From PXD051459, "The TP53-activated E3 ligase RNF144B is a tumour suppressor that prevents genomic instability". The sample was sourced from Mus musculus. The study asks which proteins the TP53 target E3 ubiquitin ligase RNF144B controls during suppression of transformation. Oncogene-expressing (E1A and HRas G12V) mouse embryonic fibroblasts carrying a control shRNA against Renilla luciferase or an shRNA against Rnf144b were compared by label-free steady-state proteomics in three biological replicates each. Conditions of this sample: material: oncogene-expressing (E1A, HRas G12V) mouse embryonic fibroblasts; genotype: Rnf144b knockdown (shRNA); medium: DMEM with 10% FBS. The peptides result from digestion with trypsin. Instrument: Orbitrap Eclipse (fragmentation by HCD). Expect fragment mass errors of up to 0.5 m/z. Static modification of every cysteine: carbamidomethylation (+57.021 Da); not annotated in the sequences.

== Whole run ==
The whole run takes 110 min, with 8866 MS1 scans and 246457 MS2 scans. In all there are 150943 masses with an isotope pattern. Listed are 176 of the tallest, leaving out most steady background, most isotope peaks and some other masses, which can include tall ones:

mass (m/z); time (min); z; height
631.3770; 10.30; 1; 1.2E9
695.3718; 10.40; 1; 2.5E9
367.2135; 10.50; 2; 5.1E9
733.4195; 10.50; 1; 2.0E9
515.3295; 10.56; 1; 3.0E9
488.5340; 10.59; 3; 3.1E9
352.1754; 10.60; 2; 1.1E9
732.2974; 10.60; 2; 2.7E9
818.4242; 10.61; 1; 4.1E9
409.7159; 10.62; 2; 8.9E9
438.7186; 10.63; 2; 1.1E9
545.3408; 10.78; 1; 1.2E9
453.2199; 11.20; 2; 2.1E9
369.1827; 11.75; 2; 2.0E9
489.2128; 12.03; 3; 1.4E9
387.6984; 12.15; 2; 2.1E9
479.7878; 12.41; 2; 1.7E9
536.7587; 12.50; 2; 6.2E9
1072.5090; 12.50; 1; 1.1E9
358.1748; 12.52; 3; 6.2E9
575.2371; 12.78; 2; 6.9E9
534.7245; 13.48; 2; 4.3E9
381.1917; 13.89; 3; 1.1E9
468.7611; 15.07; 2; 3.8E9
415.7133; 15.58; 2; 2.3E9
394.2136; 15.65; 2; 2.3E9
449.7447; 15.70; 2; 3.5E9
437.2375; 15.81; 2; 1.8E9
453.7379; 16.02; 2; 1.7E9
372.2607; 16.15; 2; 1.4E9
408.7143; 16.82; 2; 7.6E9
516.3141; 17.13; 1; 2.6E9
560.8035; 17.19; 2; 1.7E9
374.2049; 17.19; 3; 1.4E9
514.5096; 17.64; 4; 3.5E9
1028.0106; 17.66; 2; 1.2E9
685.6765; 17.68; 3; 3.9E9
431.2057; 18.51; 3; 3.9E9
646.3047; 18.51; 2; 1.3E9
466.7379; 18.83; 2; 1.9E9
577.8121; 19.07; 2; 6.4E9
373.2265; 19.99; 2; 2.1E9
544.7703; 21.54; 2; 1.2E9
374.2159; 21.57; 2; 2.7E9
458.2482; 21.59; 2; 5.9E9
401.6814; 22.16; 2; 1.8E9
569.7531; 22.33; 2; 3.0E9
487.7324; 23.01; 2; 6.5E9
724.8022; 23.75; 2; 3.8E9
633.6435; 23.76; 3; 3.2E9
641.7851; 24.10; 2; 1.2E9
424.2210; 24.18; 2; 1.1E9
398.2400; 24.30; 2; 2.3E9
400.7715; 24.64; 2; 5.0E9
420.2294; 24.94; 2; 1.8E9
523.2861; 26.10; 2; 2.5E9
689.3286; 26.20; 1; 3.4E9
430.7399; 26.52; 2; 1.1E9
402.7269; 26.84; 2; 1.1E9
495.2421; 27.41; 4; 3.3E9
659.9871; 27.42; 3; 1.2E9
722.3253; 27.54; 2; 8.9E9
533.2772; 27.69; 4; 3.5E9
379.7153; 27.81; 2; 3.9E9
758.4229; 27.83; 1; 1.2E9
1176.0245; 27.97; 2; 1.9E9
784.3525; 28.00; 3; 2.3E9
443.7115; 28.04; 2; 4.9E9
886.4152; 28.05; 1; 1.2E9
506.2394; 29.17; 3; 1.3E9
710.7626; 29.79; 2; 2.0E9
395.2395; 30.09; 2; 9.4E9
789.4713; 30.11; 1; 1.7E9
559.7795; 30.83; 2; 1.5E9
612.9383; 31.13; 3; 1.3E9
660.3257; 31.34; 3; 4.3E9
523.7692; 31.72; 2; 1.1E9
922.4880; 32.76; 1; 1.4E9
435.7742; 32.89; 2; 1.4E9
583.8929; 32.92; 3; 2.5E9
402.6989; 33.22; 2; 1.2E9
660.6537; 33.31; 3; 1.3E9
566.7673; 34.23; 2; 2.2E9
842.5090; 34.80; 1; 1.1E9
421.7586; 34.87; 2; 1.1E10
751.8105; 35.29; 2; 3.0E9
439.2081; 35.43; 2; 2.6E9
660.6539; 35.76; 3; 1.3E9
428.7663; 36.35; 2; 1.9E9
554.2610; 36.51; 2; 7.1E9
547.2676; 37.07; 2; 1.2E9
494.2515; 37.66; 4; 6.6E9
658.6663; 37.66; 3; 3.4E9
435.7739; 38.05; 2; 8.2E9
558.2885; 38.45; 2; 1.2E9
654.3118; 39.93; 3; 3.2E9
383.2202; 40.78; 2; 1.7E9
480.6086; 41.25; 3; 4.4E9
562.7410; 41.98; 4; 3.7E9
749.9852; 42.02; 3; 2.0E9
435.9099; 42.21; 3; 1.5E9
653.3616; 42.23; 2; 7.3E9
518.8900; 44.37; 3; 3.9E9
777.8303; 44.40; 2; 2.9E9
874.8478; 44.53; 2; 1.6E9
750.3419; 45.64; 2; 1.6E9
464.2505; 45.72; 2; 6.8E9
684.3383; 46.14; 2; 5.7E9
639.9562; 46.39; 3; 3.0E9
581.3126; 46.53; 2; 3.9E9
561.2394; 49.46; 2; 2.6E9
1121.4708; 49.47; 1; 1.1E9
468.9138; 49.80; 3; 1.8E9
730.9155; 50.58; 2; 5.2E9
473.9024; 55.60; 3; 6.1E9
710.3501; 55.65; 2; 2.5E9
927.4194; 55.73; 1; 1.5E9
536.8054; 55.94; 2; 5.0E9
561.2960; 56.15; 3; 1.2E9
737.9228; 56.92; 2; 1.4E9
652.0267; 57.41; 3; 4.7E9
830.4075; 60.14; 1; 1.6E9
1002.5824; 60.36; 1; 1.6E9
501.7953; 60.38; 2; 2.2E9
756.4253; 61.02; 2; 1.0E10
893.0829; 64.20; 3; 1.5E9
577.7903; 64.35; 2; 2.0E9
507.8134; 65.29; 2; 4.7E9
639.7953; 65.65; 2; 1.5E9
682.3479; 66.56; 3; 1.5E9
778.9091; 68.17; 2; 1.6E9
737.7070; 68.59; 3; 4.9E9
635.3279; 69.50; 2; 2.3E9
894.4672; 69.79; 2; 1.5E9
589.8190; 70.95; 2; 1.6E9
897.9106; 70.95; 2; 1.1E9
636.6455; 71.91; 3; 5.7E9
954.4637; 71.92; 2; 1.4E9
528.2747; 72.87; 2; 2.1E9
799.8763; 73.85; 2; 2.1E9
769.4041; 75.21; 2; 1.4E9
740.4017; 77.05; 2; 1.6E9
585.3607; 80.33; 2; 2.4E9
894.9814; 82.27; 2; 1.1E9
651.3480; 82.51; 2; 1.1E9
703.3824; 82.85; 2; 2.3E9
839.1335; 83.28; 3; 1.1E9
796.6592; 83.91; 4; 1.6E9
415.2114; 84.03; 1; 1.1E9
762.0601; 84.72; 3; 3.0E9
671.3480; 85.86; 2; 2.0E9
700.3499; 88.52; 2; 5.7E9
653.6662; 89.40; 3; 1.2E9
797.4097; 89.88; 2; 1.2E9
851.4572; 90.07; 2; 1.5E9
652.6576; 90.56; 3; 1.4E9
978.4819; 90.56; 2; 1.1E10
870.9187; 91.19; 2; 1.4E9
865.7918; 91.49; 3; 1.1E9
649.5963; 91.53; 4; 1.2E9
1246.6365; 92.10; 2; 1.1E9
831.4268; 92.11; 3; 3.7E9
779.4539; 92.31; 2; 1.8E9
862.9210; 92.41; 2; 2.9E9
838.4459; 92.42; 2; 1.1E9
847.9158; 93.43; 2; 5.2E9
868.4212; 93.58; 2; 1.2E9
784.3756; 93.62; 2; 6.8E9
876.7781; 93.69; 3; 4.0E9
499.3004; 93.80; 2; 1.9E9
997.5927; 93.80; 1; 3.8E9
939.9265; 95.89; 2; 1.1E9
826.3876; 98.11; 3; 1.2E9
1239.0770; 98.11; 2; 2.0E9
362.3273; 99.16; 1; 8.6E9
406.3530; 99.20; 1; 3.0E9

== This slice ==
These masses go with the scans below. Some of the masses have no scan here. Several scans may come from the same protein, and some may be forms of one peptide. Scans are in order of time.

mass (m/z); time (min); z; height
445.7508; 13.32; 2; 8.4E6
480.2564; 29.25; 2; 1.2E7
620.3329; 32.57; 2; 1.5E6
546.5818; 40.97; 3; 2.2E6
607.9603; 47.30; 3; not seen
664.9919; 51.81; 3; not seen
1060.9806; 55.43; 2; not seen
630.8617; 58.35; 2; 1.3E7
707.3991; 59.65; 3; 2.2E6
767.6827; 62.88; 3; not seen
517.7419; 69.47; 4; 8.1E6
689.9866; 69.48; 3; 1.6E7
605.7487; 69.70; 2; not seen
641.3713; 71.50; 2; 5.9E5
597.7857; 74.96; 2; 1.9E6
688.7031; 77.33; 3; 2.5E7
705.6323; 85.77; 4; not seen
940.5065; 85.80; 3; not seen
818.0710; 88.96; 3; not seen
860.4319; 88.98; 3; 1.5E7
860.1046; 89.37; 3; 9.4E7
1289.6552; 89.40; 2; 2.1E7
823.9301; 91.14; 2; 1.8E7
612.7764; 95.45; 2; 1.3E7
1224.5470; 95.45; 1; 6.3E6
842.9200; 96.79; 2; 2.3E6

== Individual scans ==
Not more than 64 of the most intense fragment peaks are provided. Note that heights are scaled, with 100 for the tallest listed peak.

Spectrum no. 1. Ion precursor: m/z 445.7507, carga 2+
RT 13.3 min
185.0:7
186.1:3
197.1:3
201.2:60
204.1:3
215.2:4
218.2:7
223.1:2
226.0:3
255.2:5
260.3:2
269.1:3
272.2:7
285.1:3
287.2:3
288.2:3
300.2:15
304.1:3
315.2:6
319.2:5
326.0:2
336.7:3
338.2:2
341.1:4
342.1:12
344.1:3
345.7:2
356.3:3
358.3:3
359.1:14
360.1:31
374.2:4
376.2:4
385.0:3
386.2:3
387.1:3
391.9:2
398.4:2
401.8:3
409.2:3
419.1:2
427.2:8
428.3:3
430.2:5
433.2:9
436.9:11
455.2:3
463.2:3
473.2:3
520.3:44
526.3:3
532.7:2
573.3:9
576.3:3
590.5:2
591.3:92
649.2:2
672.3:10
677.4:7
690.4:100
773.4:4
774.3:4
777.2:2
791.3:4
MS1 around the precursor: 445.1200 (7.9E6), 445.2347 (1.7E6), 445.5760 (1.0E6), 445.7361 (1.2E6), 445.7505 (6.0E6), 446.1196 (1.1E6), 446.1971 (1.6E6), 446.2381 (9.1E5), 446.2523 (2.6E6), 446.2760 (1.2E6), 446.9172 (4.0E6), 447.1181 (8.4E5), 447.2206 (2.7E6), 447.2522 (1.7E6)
Putative IDs:
1. SLVASGGTAK [confident, 99%]
From: Bifunctional purine biosynthesis protein ATIC (Atic, Q9CWJ9)
Fragment assignments:
b2: 201.2
y2: 218.2
a3: 272.2
b3: 300.2
y3: 319.2
y4-H2O: 358.3
y4: 376.2
y5: 433.2
precursor-H2O^2: 436.9
y6: 520.3
y7-H2O: 573.3
y7: 591.3
y8-H2O: 672.3
y8: 690.4

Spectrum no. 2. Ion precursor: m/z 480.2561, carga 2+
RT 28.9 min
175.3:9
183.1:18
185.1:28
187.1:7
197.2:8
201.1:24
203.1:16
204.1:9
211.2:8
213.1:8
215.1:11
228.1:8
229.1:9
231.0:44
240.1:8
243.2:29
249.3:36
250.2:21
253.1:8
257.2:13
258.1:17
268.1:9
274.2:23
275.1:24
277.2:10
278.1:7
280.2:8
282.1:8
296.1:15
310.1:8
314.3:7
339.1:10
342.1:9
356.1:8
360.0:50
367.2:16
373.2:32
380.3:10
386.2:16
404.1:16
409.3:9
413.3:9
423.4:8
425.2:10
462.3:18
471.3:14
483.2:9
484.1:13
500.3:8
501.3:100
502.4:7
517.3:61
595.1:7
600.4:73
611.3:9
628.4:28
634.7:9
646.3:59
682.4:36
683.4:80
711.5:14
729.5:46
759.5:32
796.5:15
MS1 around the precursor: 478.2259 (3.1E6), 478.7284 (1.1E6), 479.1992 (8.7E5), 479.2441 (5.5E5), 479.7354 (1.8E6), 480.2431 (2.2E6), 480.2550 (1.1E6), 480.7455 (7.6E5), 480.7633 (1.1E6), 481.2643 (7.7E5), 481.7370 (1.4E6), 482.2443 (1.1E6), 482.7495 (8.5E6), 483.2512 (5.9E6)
Putative IDs:
1. EALELEQK [confident, 99%]
From: tRNA (carboxymethyluridine(34)-5-O)-methyltransferase ALKBH8 (Alkbh8, Q80Y20)
Fragment assignments:
b2-H2O: 183.1
b2: 201.1
y2-H2O: 257.2
y2-NH3: 258.1
y2: 275.1
b3-H2O: 296.1
b3: 314.3
y6^2: 380.3
y3-H2O: 386.2
y3: 404.1
b4-H2O: 425.2
precursor-H2O^2: 471.3
y4-NH3: 500.3
y4: 517.3
y5: 646.3
y6: 759.5

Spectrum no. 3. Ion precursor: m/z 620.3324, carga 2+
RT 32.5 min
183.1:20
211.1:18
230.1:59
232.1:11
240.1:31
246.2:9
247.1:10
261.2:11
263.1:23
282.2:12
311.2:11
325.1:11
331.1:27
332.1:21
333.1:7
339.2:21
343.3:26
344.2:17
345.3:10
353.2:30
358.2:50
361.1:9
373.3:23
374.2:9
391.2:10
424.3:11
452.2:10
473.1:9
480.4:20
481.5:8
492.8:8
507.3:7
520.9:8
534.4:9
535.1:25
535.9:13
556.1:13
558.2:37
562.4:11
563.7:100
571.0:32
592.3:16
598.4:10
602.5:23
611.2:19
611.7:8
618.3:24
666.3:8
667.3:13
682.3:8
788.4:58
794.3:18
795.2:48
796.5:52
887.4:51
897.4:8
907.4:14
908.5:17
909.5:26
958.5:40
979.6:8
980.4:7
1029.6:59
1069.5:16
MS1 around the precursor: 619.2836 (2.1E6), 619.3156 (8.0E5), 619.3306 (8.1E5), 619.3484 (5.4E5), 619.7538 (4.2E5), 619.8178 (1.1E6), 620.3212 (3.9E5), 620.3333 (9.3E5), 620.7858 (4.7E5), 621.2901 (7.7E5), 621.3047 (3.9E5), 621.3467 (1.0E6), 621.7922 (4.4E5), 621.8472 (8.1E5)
Putative IDs:
1. LPAAVTEPEANK [confident, 99%]
From: Katanin p60 ATPase-containing subunit A1 (Katna1, Q9WV86)
Fragment assignments:
a2: 183.1
b2: 211.1
y2: 261.2
b3: 282.2
a4: 325.1
b4: 353.2
a5: 424.3
b5: 452.2
y5: 558.2
y11^2: 563.7
precursor-H2O^2: 611.2
b7: 682.3
y7: 788.4
y8: 887.4
b9: 908.5
y9: 958.5
b10: 979.6
y10: 1029.6

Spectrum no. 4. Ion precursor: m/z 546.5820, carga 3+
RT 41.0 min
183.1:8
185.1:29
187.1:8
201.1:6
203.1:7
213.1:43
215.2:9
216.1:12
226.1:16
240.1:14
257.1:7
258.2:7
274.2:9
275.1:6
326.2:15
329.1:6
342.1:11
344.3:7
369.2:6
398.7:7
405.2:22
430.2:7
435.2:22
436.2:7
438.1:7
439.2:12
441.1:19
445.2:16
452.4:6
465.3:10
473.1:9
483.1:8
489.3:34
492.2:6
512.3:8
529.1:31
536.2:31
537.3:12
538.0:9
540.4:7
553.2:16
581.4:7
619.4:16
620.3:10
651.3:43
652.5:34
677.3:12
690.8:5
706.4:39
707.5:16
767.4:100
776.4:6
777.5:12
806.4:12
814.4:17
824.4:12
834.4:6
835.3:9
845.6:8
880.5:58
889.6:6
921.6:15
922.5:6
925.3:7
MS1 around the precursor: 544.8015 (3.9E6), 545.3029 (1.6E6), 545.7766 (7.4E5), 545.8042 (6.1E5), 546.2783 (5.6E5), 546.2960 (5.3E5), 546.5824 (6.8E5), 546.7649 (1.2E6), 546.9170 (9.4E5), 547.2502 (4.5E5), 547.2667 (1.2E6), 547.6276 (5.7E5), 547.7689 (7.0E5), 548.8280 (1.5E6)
Putative IDs:
1. EKPQPDEYDMMVR [confident, 99%]
From: Nucleolar protein 14 (Nop14, Q8R3N1)
Fragment assignments:
y3^2: 203.1
b2-H2O: 240.1
y2: 274.2
y5^2: 326.2
y6-H2O^2: 398.7
y3: 405.2
b4-H2O: 465.3
b4: 483.1
y4: 536.2
y4 isotope: 537.3
y5: 651.3
b6-H2O: 677.3
y11^2: 690.8
b7-H2O: 806.4
y6: 814.4
b7: 824.4

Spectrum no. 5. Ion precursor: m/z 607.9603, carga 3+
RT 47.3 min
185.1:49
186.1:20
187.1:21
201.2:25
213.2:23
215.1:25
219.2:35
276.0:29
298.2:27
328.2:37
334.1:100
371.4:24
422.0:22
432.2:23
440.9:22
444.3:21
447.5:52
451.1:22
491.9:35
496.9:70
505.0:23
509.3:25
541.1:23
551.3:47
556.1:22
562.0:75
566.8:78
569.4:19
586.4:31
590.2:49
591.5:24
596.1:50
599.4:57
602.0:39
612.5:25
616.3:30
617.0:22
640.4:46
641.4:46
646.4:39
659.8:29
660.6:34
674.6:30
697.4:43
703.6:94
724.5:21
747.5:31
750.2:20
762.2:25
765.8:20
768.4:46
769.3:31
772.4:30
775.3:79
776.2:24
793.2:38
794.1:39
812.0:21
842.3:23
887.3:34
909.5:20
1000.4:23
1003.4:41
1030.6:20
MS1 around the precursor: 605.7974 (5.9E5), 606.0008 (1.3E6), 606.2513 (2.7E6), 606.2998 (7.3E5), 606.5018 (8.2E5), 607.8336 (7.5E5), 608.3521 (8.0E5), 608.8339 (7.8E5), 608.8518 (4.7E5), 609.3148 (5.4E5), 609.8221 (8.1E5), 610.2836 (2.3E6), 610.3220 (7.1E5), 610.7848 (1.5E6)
Putative IDs:
1. EADTSSVGGMDIELNRK [confident, 99%]
From: Nibrin (Nbn, Q9R207)
Fragment assignments:
b2: 201.2
y7^2: 444.3
y10^2: 566.8
precursor-H2O^3: 602.0
y11^2: 616.3
y12^2: 659.8
y13^2 or b14^2: 703.6
b8: 747.5
y6: 772.4
y7: 887.3

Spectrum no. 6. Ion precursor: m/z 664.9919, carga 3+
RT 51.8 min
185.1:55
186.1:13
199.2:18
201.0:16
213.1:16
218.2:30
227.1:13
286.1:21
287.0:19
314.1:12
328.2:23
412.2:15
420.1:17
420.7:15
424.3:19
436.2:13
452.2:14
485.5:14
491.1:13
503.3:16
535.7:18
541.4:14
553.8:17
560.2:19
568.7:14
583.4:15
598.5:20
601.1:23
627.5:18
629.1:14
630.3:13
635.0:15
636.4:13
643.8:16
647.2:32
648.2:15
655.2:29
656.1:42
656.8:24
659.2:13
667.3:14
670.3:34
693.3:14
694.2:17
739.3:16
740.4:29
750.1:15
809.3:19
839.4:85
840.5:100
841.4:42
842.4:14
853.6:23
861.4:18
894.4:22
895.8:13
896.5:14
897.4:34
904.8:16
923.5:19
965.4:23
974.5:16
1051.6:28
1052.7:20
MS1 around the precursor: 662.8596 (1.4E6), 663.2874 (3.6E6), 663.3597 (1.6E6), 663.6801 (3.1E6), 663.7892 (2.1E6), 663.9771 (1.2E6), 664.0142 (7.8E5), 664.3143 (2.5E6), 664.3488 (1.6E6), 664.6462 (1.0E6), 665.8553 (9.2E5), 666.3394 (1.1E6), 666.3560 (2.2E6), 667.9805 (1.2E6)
Putative IDs:
1. AIEPSGVAGCPDPSPVFHR [probable, 90%]
From: tRNA (carboxymethyluridine(34)-5-O)-methyltransferase ALKBH8 (Alkbh8, Q80Y20)
Fragment assignments:
b2: 185.1
a3: 286.1
b3: 314.1
y11^2: 635.0
y5: 655.2
precursor-H2O^3: 659.2
y12^2: 670.3
y7: 839.4
y16^2: 840.5
y17^2: 904.8
y9: 1051.6
y9 isotope: 1052.7

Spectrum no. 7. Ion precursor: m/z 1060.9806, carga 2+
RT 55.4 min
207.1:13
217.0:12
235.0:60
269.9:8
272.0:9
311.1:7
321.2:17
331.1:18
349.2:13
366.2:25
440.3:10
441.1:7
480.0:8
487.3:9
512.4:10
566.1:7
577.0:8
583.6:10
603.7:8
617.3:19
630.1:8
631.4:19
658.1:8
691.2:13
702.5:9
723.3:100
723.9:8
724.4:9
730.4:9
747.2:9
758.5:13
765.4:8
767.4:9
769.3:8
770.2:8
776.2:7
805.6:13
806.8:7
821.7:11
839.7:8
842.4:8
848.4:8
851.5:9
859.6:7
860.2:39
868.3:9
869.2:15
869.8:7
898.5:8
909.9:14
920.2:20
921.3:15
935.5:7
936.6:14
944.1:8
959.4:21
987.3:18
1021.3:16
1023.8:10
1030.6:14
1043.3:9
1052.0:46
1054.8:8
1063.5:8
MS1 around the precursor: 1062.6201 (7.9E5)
Putative IDs:
1. SFMISADMAHAVHPNYSDK [confident, 99%]
From: Aspartyl aminopeptidase (Dnpep, Q9Z2W0)
Fragment assignments:
a2: 207.1
b2-H2O: 217.0
b2: 235.0
y3-H2O: 331.1
y3: 349.2
b3: 366.2
b5: 566.1
b12^2: 631.4
y6: 723.3
y14-H2O^2: 769.3
y7-H2O: 842.4
y7: 860.2
y17^2: 944.1
y8: 959.4
precursor-H2O^2: 1052.0

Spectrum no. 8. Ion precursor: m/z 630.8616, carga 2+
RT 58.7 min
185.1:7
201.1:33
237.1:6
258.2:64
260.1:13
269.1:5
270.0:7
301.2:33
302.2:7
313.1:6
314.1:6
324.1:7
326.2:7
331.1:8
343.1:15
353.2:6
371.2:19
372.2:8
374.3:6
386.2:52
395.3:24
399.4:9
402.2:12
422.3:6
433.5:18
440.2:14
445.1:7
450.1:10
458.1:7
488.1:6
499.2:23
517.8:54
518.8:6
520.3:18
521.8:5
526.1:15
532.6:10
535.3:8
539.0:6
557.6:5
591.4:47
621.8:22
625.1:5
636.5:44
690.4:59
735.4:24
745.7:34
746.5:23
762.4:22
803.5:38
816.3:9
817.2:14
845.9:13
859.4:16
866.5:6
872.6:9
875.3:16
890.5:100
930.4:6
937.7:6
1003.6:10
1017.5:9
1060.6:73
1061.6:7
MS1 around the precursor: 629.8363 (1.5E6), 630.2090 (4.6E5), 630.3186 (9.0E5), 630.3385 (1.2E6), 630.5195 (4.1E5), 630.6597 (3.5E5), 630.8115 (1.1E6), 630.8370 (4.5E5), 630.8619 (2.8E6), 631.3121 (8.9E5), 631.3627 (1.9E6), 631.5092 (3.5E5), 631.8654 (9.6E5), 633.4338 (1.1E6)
Relative to scan 1, the neutral mass is about 370.22 Da heavier. The peaks in common include that scan's b2, y6, y7 and y8. Shifted by that mass: that scan's y5 to 803.5 (y9 here).
Putative IDs:
1. SLGLSLVASGGTAK [confident, 99%]
From: Bifunctional purine biosynthesis protein ATIC (Atic, Q9CWJ9)
Fragment assignments:
b2: 201.1
b3: 258.2
y3-H2O: 301.2
b4-H2O: 353.2
b4: 371.2
y9^2: 402.2
b5-H2O: 440.2
y6: 520.3
y12-H2O^2: 521.8
y7: 591.4
precursor-H2O^2: 621.8
y8: 690.4
y9: 803.5
y10-H2O: 872.6
y10: 890.5
y11: 1003.6
y12: 1060.6
y12 isotope: 1061.6

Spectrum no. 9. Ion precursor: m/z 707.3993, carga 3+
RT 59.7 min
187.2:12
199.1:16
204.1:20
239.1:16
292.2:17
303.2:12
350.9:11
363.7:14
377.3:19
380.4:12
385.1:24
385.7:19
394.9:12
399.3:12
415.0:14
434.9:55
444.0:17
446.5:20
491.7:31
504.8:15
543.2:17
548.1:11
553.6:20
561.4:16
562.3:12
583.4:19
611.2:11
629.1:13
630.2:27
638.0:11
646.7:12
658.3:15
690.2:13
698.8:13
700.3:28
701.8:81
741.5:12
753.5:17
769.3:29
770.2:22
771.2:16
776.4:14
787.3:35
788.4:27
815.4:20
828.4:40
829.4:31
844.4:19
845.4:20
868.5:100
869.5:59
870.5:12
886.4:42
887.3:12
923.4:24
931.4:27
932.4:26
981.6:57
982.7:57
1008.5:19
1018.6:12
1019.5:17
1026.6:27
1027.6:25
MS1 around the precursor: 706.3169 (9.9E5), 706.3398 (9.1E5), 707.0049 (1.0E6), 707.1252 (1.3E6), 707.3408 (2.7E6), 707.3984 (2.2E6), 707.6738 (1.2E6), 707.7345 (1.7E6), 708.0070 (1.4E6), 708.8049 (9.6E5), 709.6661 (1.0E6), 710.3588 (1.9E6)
Putative IDs:
1. LREQTLSPTIIN[Deamidated]GLHSIAR [confident, 99%]
From: Protein transport protein Sec31A (Sec31a, Q3UPL0)
Fragment assignments:
y7^2: 377.3
b3: 399.3
b7^2: 415.0
y8^2: 434.9
y9^2: 491.7
y10^2: 548.1
y5: 583.4
precursor-H2O^3: 701.8
b6: 741.5
y7: 753.5
b7: 828.4
y8: 868.5
y8 isotope: 869.5
y9: 981.6
b9: 1026.6

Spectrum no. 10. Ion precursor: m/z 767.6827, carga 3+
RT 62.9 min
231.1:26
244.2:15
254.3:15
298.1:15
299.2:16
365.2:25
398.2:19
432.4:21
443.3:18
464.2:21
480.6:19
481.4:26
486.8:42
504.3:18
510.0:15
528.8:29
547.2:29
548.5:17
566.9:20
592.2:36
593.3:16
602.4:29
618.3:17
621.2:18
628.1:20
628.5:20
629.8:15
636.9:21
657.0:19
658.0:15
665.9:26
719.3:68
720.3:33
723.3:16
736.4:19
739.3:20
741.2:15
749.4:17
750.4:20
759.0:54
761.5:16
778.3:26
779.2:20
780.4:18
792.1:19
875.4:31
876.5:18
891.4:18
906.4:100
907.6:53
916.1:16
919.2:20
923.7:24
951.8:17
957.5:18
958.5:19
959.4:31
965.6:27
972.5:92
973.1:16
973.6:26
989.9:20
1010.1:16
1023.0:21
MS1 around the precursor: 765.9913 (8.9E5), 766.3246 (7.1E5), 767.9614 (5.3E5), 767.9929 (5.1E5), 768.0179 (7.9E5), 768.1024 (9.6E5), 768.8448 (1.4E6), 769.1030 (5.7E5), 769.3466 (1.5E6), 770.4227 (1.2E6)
Putative IDs:
1. EPALPLDSDSGSCPGVTAN[Deamidated]GEAR [probable, 95%]
From: Rho guanine nucleotide exchange factor 2 (Arhgef2, Q60875)
Fragment assignments:
b3: 298.1
y10^2: 486.8
y5: 547.2
y11^2: 566.9
y6: 618.3
y7: 719.3
y7 isotope: 720.3
b7: 736.4
b16^2: 792.1
y9: 875.4
y9 isotope: 876.5
y10: 972.5

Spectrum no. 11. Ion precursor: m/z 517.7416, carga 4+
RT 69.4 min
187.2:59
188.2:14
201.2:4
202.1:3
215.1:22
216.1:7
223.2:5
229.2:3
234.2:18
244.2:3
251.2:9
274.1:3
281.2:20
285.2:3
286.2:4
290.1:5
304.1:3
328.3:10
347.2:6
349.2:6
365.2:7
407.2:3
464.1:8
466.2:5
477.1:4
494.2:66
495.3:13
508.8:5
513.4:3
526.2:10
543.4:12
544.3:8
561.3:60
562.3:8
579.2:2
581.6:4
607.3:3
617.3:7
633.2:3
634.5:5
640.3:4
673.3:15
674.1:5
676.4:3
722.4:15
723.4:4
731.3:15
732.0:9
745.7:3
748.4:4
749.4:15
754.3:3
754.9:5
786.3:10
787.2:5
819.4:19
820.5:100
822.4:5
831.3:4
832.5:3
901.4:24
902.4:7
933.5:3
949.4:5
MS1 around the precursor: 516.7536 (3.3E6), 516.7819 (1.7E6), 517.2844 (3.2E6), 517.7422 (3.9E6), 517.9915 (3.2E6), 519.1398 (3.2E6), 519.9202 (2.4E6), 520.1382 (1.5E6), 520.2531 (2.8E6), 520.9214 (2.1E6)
Putative IDs:
1. HLNEIDLFHCIDPN[Deamidated]DSK [confident, 98%]
From: Prostaglandin E synthase 3 (Ptges3, Q9R0Q7)
Fragment assignments:
a2: 223.2
y2: 234.2
b2: 251.2
y5^2: 281.2
b5^2: 304.1
b3-H2O: 347.2
y3: 349.2
b3: 365.2
b4: 494.2
b4 isotope: 495.3
y5: 561.3
y5 isotope: 562.3
b5: 607.3
y10^2: 617.3
b10^2: 640.3
b6: 722.4
b6 isotope: 723.4
y12^2: 731.3
y8: 949.4

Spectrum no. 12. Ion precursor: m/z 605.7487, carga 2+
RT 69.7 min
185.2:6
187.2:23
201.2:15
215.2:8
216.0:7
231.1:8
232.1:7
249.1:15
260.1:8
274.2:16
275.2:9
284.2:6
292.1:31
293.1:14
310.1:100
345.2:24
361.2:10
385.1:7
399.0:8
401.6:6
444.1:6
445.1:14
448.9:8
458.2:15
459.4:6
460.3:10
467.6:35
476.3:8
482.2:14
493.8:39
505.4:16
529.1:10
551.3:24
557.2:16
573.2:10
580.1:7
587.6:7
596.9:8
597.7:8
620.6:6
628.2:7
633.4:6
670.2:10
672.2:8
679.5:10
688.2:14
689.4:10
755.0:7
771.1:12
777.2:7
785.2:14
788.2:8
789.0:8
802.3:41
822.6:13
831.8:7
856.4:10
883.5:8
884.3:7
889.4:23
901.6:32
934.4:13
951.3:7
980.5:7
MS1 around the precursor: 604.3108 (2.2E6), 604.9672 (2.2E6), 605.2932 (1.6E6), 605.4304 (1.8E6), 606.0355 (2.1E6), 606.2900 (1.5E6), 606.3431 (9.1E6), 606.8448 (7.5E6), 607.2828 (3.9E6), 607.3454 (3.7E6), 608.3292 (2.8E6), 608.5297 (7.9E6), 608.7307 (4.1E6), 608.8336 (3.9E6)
Putative IDs:
1. ICALDDNVCM [confident, 99%]
From: Proteasome subunit alpha type-7 (Psma7, Q9Z2U0)
Fragment assignments:
b2: 274.2
y2-H2O: 292.1
y2: 310.1
b3: 345.2
b4: 458.2
b4 isotope: 459.4
b5: 573.2
precursor-H2O^2: 596.9
b6: 688.2
b7: 802.3
b8-H2O: 883.5
b8: 901.6

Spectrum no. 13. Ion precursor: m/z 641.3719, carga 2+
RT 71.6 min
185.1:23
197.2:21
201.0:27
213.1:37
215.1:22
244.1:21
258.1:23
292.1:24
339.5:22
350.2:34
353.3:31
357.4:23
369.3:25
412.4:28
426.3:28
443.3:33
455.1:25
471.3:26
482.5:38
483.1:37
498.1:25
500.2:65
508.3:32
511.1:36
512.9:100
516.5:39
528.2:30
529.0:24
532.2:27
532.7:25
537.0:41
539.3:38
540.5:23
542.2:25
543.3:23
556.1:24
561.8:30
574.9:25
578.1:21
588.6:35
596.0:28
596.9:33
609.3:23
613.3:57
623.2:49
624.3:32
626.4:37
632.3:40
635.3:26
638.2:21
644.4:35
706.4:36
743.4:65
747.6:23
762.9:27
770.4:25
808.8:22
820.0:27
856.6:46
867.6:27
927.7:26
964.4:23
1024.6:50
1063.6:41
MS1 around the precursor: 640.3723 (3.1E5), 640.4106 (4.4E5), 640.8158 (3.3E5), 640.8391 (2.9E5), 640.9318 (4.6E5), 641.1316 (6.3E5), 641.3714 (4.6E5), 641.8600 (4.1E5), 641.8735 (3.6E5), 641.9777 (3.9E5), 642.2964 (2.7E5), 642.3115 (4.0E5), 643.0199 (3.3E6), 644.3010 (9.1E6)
Putative IDs:
1. GISPALVQPLMR [confident, 99%]
From: DENN domain-containing protein 2A (Dennd2a, Q8C4S8)
Fragment assignments:
b3: 258.1
b5: 426.3
y9^2: 512.9
b6: 539.3
y5-H2O: 626.4
precursor-H2O^2: 632.3
y5: 644.4
y6: 743.4
y7: 856.6
y8: 927.7
y9: 1024.6

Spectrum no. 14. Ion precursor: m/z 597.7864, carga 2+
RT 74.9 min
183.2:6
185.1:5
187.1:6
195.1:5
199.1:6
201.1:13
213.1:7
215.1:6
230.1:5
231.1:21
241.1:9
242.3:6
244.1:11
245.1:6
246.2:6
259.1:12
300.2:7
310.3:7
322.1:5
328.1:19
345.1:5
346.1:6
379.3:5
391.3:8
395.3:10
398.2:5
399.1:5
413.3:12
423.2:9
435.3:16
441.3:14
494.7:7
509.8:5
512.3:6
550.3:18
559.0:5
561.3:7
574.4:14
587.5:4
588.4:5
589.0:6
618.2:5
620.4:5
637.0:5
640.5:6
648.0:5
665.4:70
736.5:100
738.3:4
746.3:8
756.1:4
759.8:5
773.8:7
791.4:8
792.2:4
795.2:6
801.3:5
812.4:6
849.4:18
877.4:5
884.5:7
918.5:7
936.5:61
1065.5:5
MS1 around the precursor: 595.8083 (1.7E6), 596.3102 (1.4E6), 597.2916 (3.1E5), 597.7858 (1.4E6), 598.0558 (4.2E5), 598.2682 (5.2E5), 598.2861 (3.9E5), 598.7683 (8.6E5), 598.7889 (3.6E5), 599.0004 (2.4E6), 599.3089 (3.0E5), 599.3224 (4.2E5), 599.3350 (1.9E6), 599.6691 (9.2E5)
Putative IDs:
1. EESLADDLFR [confident, 99%]
From: Nibrin (Nbn, Q9R207)
Fragment assignments:
a2: 231.1
b2-H2O: 241.1
b2: 259.1
y2: 322.1
b3-H2O: 328.1
b3: 346.1
y3: 435.3
b4-H2O: 441.3
b5-H2O: 512.3
y4: 550.3
y5: 665.4
y6: 736.5
y7: 849.4
y8-H2O: 918.5
y8: 936.5
y9: 1065.5

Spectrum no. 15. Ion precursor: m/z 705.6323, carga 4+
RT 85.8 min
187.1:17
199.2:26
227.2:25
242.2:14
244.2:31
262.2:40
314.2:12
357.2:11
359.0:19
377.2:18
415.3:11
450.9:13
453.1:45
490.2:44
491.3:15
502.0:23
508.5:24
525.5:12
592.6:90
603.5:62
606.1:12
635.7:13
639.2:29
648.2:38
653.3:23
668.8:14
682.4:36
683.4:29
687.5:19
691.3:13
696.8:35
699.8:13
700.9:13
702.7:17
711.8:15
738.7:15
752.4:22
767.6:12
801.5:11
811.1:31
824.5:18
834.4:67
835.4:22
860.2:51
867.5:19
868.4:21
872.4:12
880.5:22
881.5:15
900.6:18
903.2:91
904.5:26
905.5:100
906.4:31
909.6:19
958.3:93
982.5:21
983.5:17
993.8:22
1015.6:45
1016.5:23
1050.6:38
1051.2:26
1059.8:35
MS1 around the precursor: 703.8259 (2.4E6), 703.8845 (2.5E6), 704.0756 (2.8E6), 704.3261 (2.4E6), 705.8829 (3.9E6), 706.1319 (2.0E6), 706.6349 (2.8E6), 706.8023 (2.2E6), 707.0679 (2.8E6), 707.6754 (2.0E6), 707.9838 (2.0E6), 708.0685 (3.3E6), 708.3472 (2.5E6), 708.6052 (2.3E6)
Putative IDs:
1. RYQAEADAPVALVVHIAPESVLIDSR [confident, 99%]
From: Zinc phosphodiesterase ELAC protein 2 (Elac2, Q80Y81)
Fragment assignments:
y2: 262.2
y3: 377.2
y4: 490.2
y4 isotope: 491.3
b9^2: 502.0
y9^2: 508.5
y5: 603.5
b5: 648.2
b15^2: 811.1
y15^2: 824.5
b7: 834.4
b7 isotope: 835.4
y16^2: 860.2
b16^2: 867.5
b17^2: 903.2
b8: 905.5
b8 isotope: 906.4
y17^2: 909.6
y18^2: 958.3
y19^2: 993.8
y9: 1015.6
y9 isotope: 1016.5
b20-H2O^2 or y20^2: 1050.6
b20^2: 1059.8

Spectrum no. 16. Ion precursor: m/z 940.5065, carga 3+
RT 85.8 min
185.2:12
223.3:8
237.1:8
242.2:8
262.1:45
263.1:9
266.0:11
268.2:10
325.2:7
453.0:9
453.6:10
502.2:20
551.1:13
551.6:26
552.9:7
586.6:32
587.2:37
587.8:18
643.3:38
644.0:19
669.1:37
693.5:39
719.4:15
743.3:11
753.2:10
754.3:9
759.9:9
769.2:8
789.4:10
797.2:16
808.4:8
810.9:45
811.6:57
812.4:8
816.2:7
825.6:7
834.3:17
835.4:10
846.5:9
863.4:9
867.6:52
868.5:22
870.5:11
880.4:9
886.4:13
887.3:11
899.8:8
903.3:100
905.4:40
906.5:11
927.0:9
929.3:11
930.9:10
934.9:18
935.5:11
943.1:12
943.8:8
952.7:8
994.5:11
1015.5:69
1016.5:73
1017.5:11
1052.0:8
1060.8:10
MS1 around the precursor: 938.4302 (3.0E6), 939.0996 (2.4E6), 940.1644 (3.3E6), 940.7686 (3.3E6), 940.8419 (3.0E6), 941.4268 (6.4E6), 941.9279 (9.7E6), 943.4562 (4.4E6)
The same neutral mass as scan 15, in a different charge state and at about the same time. The peaks in common include scan 15's b7, b8, b15^2, b16^2, b17^2, y2 and y9.
Putative IDs:
1. RYQAEADAPVALVVHIAPESVLIDSR [confident, 99%]
From: Zinc phosphodiesterase ELAC protein 2 (Elac2, Q80Y81)
Fragment assignments:
y2: 262.1
b4-NH3 or b9^2: 502.2
b11^2: 587.2
b12^2: 643.3
y12^2: 669.1
b6: 719.4
y7: 789.4
b15^2: 810.9
b7: 834.3
b7 isotope: 835.4
b16^2: 867.6
b17^2: 903.3
b8: 905.4
b8 isotope: 906.5
y9: 1015.5
b19^2: 1016.5

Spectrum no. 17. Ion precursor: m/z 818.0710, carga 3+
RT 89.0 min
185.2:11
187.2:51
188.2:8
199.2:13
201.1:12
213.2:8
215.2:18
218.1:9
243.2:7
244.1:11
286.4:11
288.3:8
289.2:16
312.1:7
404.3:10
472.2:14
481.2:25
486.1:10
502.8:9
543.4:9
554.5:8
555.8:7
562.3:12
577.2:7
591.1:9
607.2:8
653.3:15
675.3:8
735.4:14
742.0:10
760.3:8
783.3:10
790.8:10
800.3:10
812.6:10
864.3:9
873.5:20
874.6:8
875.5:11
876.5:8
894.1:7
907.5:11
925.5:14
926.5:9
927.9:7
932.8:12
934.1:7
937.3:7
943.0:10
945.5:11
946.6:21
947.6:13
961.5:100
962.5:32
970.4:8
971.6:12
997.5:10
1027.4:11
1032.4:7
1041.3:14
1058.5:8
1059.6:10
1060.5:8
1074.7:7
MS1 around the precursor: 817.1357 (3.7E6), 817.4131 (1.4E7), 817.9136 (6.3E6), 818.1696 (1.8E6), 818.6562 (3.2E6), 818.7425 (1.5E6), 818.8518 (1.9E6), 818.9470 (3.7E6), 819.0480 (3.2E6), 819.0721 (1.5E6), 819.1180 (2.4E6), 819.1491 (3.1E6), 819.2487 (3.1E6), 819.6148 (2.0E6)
Putative IDs:
1. LVVHLYSLCQMFPESASDSIR [confident, 99%]
From: Nucleolar protein 14 (Nop14, Q8R3N1)
Fragment assignments:
a2: 185.2
b2: 213.2
y2: 288.3
y5^2: 289.2
b3: 312.1
y9^2: 481.2
b9^2: 543.4
b5: 562.3
y5: 577.2
b10^2: 607.2
y7: 735.4
y8: 864.3
b15-H2O^2: 894.1
b8-H2O: 907.5
b8: 925.5
b8 isotope: 926.5
y9: 961.5
y9 isotope: 962.5

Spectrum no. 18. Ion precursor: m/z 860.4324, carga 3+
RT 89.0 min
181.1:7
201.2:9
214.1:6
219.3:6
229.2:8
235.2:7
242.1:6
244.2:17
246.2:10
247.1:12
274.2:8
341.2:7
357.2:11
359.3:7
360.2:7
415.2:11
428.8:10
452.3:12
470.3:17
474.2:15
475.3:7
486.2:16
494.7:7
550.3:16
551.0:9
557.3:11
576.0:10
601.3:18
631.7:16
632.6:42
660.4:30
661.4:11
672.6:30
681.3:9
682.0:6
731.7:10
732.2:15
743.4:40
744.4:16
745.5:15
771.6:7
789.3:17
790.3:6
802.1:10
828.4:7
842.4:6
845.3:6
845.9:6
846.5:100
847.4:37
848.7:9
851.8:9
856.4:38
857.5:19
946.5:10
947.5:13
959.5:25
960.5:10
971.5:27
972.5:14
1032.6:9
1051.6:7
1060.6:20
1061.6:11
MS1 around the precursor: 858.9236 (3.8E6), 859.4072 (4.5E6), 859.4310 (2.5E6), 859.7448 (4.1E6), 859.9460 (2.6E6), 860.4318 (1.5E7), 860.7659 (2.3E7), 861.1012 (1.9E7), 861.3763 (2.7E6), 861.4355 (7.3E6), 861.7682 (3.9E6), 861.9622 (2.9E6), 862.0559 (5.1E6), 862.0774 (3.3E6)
Putative IDs:
1. RAEISN[Deamidated]AIDQYVTGTIGEGEDLVK [confident, 98%]
From: Bifunctional purine biosynthesis protein ATIC (Atic, Q9CWJ9)
Fragment assignments:
y2-NH3: 229.2
y2: 246.2
y3-H2O: 341.2
b3: 357.2
y3: 359.3
b8^2: 428.8
b4-H2O: 452.3
b4: 470.3
y4: 474.2
b10^2: 550.3
b5: 557.3
y6: 660.4
y6 isotope: 661.4
b12-H2O^2: 672.6
b12^2: 681.3
b7: 743.4
b7 isotope: 744.4
y7: 789.3
y7 isotope: 790.3
b15-H2O^2: 802.1
y8: 846.5
y8 isotope: 847.4
b8: 856.4
b8 isotope: 857.5
y9: 959.5
b9: 971.5
b9 isotope: 972.5
y10: 1060.6
y10 isotope: 1061.6

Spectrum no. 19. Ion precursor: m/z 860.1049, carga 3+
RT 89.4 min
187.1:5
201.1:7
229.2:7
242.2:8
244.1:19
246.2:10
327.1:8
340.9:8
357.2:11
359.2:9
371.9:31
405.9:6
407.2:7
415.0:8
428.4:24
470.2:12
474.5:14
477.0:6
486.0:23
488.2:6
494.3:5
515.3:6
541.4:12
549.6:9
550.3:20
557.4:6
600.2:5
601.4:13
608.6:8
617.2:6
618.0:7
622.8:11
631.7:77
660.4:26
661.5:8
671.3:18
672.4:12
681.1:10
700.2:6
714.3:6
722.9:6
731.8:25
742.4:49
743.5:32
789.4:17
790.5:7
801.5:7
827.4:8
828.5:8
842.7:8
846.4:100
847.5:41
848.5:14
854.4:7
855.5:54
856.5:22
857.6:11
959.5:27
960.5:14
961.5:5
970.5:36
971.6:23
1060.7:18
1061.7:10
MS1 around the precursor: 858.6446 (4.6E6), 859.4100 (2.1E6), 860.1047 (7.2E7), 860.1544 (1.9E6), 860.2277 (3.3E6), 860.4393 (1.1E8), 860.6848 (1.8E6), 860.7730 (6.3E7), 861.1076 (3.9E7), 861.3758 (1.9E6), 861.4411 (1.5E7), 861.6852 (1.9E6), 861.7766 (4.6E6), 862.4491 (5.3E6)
Relative to scan 18, this peptide measures about 0.98 Da lighter. Recurring here: scan 18's b12^2, y2, y3, y6, y7, y8, y9 and y10.
Putative IDs:
1. RAEISNAIDQYVTGTIGEGEDLVK [confident, 99%]
From: Bifunctional purine biosynthesis protein ATIC (Atic, Q9CWJ9)
Fragment assignments:
y2-NH3: 229.2
y2: 246.2
b3: 357.2
y3: 359.2
b7^2: 371.9
b8^2: 428.4
b4: 470.2
b9^2: 486.0
b5: 557.4
b11^2: 631.7
y6: 660.4
y6 isotope: 661.5
b6: 671.3
b12^2: 681.1
b13^2 or y14-H2O^2: 731.8
b7: 742.4
y7: 789.4
y7 isotope: 790.5
b15-H2O^2: 801.5
y8: 846.4
y8 isotope: 847.5
b8: 855.5
b8 isotope: 856.5
y9: 959.5
y9 isotope: 960.5
b9: 970.5
b9 isotope: 971.6
y10: 1060.7
y10 isotope: 1061.7

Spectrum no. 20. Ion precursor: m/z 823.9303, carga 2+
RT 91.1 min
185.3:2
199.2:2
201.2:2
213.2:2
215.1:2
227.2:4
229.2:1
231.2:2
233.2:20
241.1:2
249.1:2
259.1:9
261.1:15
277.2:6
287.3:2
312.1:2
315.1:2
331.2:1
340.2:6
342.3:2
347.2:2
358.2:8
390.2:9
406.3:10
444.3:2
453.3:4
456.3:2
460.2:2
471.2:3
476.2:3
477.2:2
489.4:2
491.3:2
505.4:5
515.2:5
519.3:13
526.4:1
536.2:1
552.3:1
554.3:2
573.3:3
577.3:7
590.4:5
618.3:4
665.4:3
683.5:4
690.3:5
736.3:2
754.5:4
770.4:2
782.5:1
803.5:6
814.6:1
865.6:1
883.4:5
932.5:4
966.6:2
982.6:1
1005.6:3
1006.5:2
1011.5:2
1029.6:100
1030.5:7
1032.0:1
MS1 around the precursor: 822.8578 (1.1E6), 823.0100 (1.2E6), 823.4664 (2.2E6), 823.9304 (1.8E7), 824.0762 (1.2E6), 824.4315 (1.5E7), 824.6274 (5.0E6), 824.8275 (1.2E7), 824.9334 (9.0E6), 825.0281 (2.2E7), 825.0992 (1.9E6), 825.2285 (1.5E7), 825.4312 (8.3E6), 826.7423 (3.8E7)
Putative IDs:
1. LFEEVPELLTEAEK [confident, 99%]
From: Bifunctional purine biosynthesis protein ATIC (Atic, Q9CWJ9)
Fragment assignments:
a2: 233.2
y2-NH3: 259.1
b2: 261.1
y3: 347.2
b3: 390.2
y4: 476.2
b4: 519.3
y5: 577.3
a5: 590.4
b5: 618.3
y6: 690.3
y7: 803.5
y8: 932.5
y9-H2O: 1011.5
y9: 1029.6
y9 isotope: 1030.5

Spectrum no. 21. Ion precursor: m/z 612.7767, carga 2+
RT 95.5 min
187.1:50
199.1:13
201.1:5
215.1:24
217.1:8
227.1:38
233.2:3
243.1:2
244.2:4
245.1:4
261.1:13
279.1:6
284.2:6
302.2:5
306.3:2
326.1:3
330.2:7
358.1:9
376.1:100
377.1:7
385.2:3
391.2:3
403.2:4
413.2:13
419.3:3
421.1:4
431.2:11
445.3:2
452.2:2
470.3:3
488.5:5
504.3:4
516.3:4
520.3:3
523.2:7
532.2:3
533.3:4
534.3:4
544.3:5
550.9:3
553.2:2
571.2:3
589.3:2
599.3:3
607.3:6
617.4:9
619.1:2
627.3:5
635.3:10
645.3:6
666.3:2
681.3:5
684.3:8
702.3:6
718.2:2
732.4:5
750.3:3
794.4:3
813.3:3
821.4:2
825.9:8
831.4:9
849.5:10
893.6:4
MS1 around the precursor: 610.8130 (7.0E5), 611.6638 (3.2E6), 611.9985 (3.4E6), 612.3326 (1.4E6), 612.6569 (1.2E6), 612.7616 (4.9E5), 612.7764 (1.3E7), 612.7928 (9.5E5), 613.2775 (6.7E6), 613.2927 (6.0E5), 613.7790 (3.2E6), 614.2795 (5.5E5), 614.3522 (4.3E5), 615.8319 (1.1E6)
Putative IDs:
1. DVSELTGFPEM [confident, 99%]
From: Bifunctional purine biosynthesis protein ATIC (Atic, Q9CWJ9)
Fragment assignments:
a2: 187.1
b2: 215.1
y2-H2O: 261.1
y2: 279.1
b3-H2O: 284.2
b3: 302.2
y3-H2O: 358.1
y3: 376.1
y3 isotope: 377.1
a4: 403.2
b4-H2O: 413.2
b4: 431.2
a5: 516.3
y4: 523.2
b5: 544.3
a6: 617.4
b6-H2O: 627.3
b6: 645.3
y6: 681.3
b7-H2O: 684.3
b7: 702.3
y7: 794.4
a8: 821.4
b8-H2O: 831.4
b8: 849.5

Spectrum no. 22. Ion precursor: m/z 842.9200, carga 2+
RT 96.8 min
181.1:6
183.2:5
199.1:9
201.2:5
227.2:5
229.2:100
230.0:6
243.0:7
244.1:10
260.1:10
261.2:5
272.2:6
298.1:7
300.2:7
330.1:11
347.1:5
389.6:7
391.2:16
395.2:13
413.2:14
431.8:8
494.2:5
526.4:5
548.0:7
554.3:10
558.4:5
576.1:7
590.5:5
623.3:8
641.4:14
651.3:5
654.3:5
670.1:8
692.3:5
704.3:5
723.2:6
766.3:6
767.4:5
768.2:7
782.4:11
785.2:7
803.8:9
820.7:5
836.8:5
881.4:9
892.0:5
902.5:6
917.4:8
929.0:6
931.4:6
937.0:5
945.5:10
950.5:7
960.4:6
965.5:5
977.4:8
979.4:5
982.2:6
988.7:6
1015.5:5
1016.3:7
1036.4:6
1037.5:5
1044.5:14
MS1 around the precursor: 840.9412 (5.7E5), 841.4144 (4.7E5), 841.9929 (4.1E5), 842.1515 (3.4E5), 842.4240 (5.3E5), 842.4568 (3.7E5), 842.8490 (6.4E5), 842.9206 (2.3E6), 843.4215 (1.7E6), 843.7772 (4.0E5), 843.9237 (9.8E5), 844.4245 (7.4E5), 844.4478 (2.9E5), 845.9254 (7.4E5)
Putative IDs:
1. VCMVYDLYPTLTPL [confident, 99%]
From: Bifunctional purine biosynthesis protein ATIC (Atic, Q9CWJ9)
Fragment assignments:
y2: 229.2
b2: 260.1
y3: 330.1
b3: 391.2
y5-H2O: 526.4
y6-H2O: 623.3
y6: 641.4
b7: 881.4
y8: 917.4
b8: 1044.5

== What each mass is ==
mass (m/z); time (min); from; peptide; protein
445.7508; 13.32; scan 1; SLVASGGTAK; Atic
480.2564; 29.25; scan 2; EALELEQK; Alkbh8
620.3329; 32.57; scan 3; LPAAVTEPEANK; Katna1
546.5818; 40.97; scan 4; EKPQPDEYDMMVR; Nop14
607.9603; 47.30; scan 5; EADTSSVGGMDIELNRK; Nbn
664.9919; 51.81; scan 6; AIEPSGVAGCPDPSPVFHR; Alkbh8
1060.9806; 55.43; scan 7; SFMISADMAHAVHPNYSDK; Dnpep
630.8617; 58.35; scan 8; SLGLSLVASGGTAK; Atic
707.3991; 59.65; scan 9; LREQTLSPTIIN[Deamidated]GLHSIAR; Sec31a
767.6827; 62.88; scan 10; EPALPLDSDSGSCPGVTAN[Deamidated]GEAR; Arhgef2
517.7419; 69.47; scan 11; HLNEIDLFHCIDPN[Deamidated]DSK; Ptges3
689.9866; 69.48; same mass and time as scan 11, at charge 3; HLNEIDLFHCIDPN[Deamidated]DSK; Ptges3
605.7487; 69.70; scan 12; ICALDDNVCM; Psma7
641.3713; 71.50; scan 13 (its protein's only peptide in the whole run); GISPALVQPLMR; Dennd2a (rests on one peptide)
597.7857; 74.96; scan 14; EESLADDLFR; Nbn
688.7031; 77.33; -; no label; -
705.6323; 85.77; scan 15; RYQAEADAPVALVVHIAPESVLIDSR; Elac2
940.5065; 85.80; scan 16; RYQAEADAPVALVVHIAPESVLIDSR; Elac2
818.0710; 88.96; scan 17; LVVHLYSLCQMFPESASDSIR; Nop14
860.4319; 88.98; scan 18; RAEISN[Deamidated]AIDQYVTGTIGEGEDLVK; Atic
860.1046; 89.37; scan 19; RAEISNAIDQYVTGTIGEGEDLVK; Atic
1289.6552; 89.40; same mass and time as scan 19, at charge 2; RAEISNAIDQYVTGTIGEGEDLVK; Atic
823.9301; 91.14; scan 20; LFEEVPELLTEAEK; Atic
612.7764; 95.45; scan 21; DVSELTGFPEM; Atic
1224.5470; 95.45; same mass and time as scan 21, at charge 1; DVSELTGFPEM; Atic
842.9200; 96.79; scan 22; VCMVYDLYPTLTPL; Atic

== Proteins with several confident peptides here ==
- Scans 1, 8, 18, 19, 20, 21 and 22: 6 peptides of Bifunctional purine biosynthesis protein ATIC (Atic, Q9CWJ9). These scans cover residues 26-39, 50-60, 286-299, 484-507 and 511-524 of its 592 residues.
- Scans 2 and 6: 2 peptides of tRNA (carboxymethyluridine(34)-5-O)-methyltransferase ALKBH8 (Alkbh8, Q80Y20). These scans cover residues 366-373 and 607-625 of its 664 residues.
- Scans 4 and 17: 2 peptides of Nucleolar protein 14 (Nop14, Q8R3N1). These scans cover residues 244-256 and 501-521 of its 860 residues.
- Scans 5 and 14: 2 peptides of Nibrin (Nbn, Q9R207). These scans cover residues 516-532 and 734-743 of its 751 residues.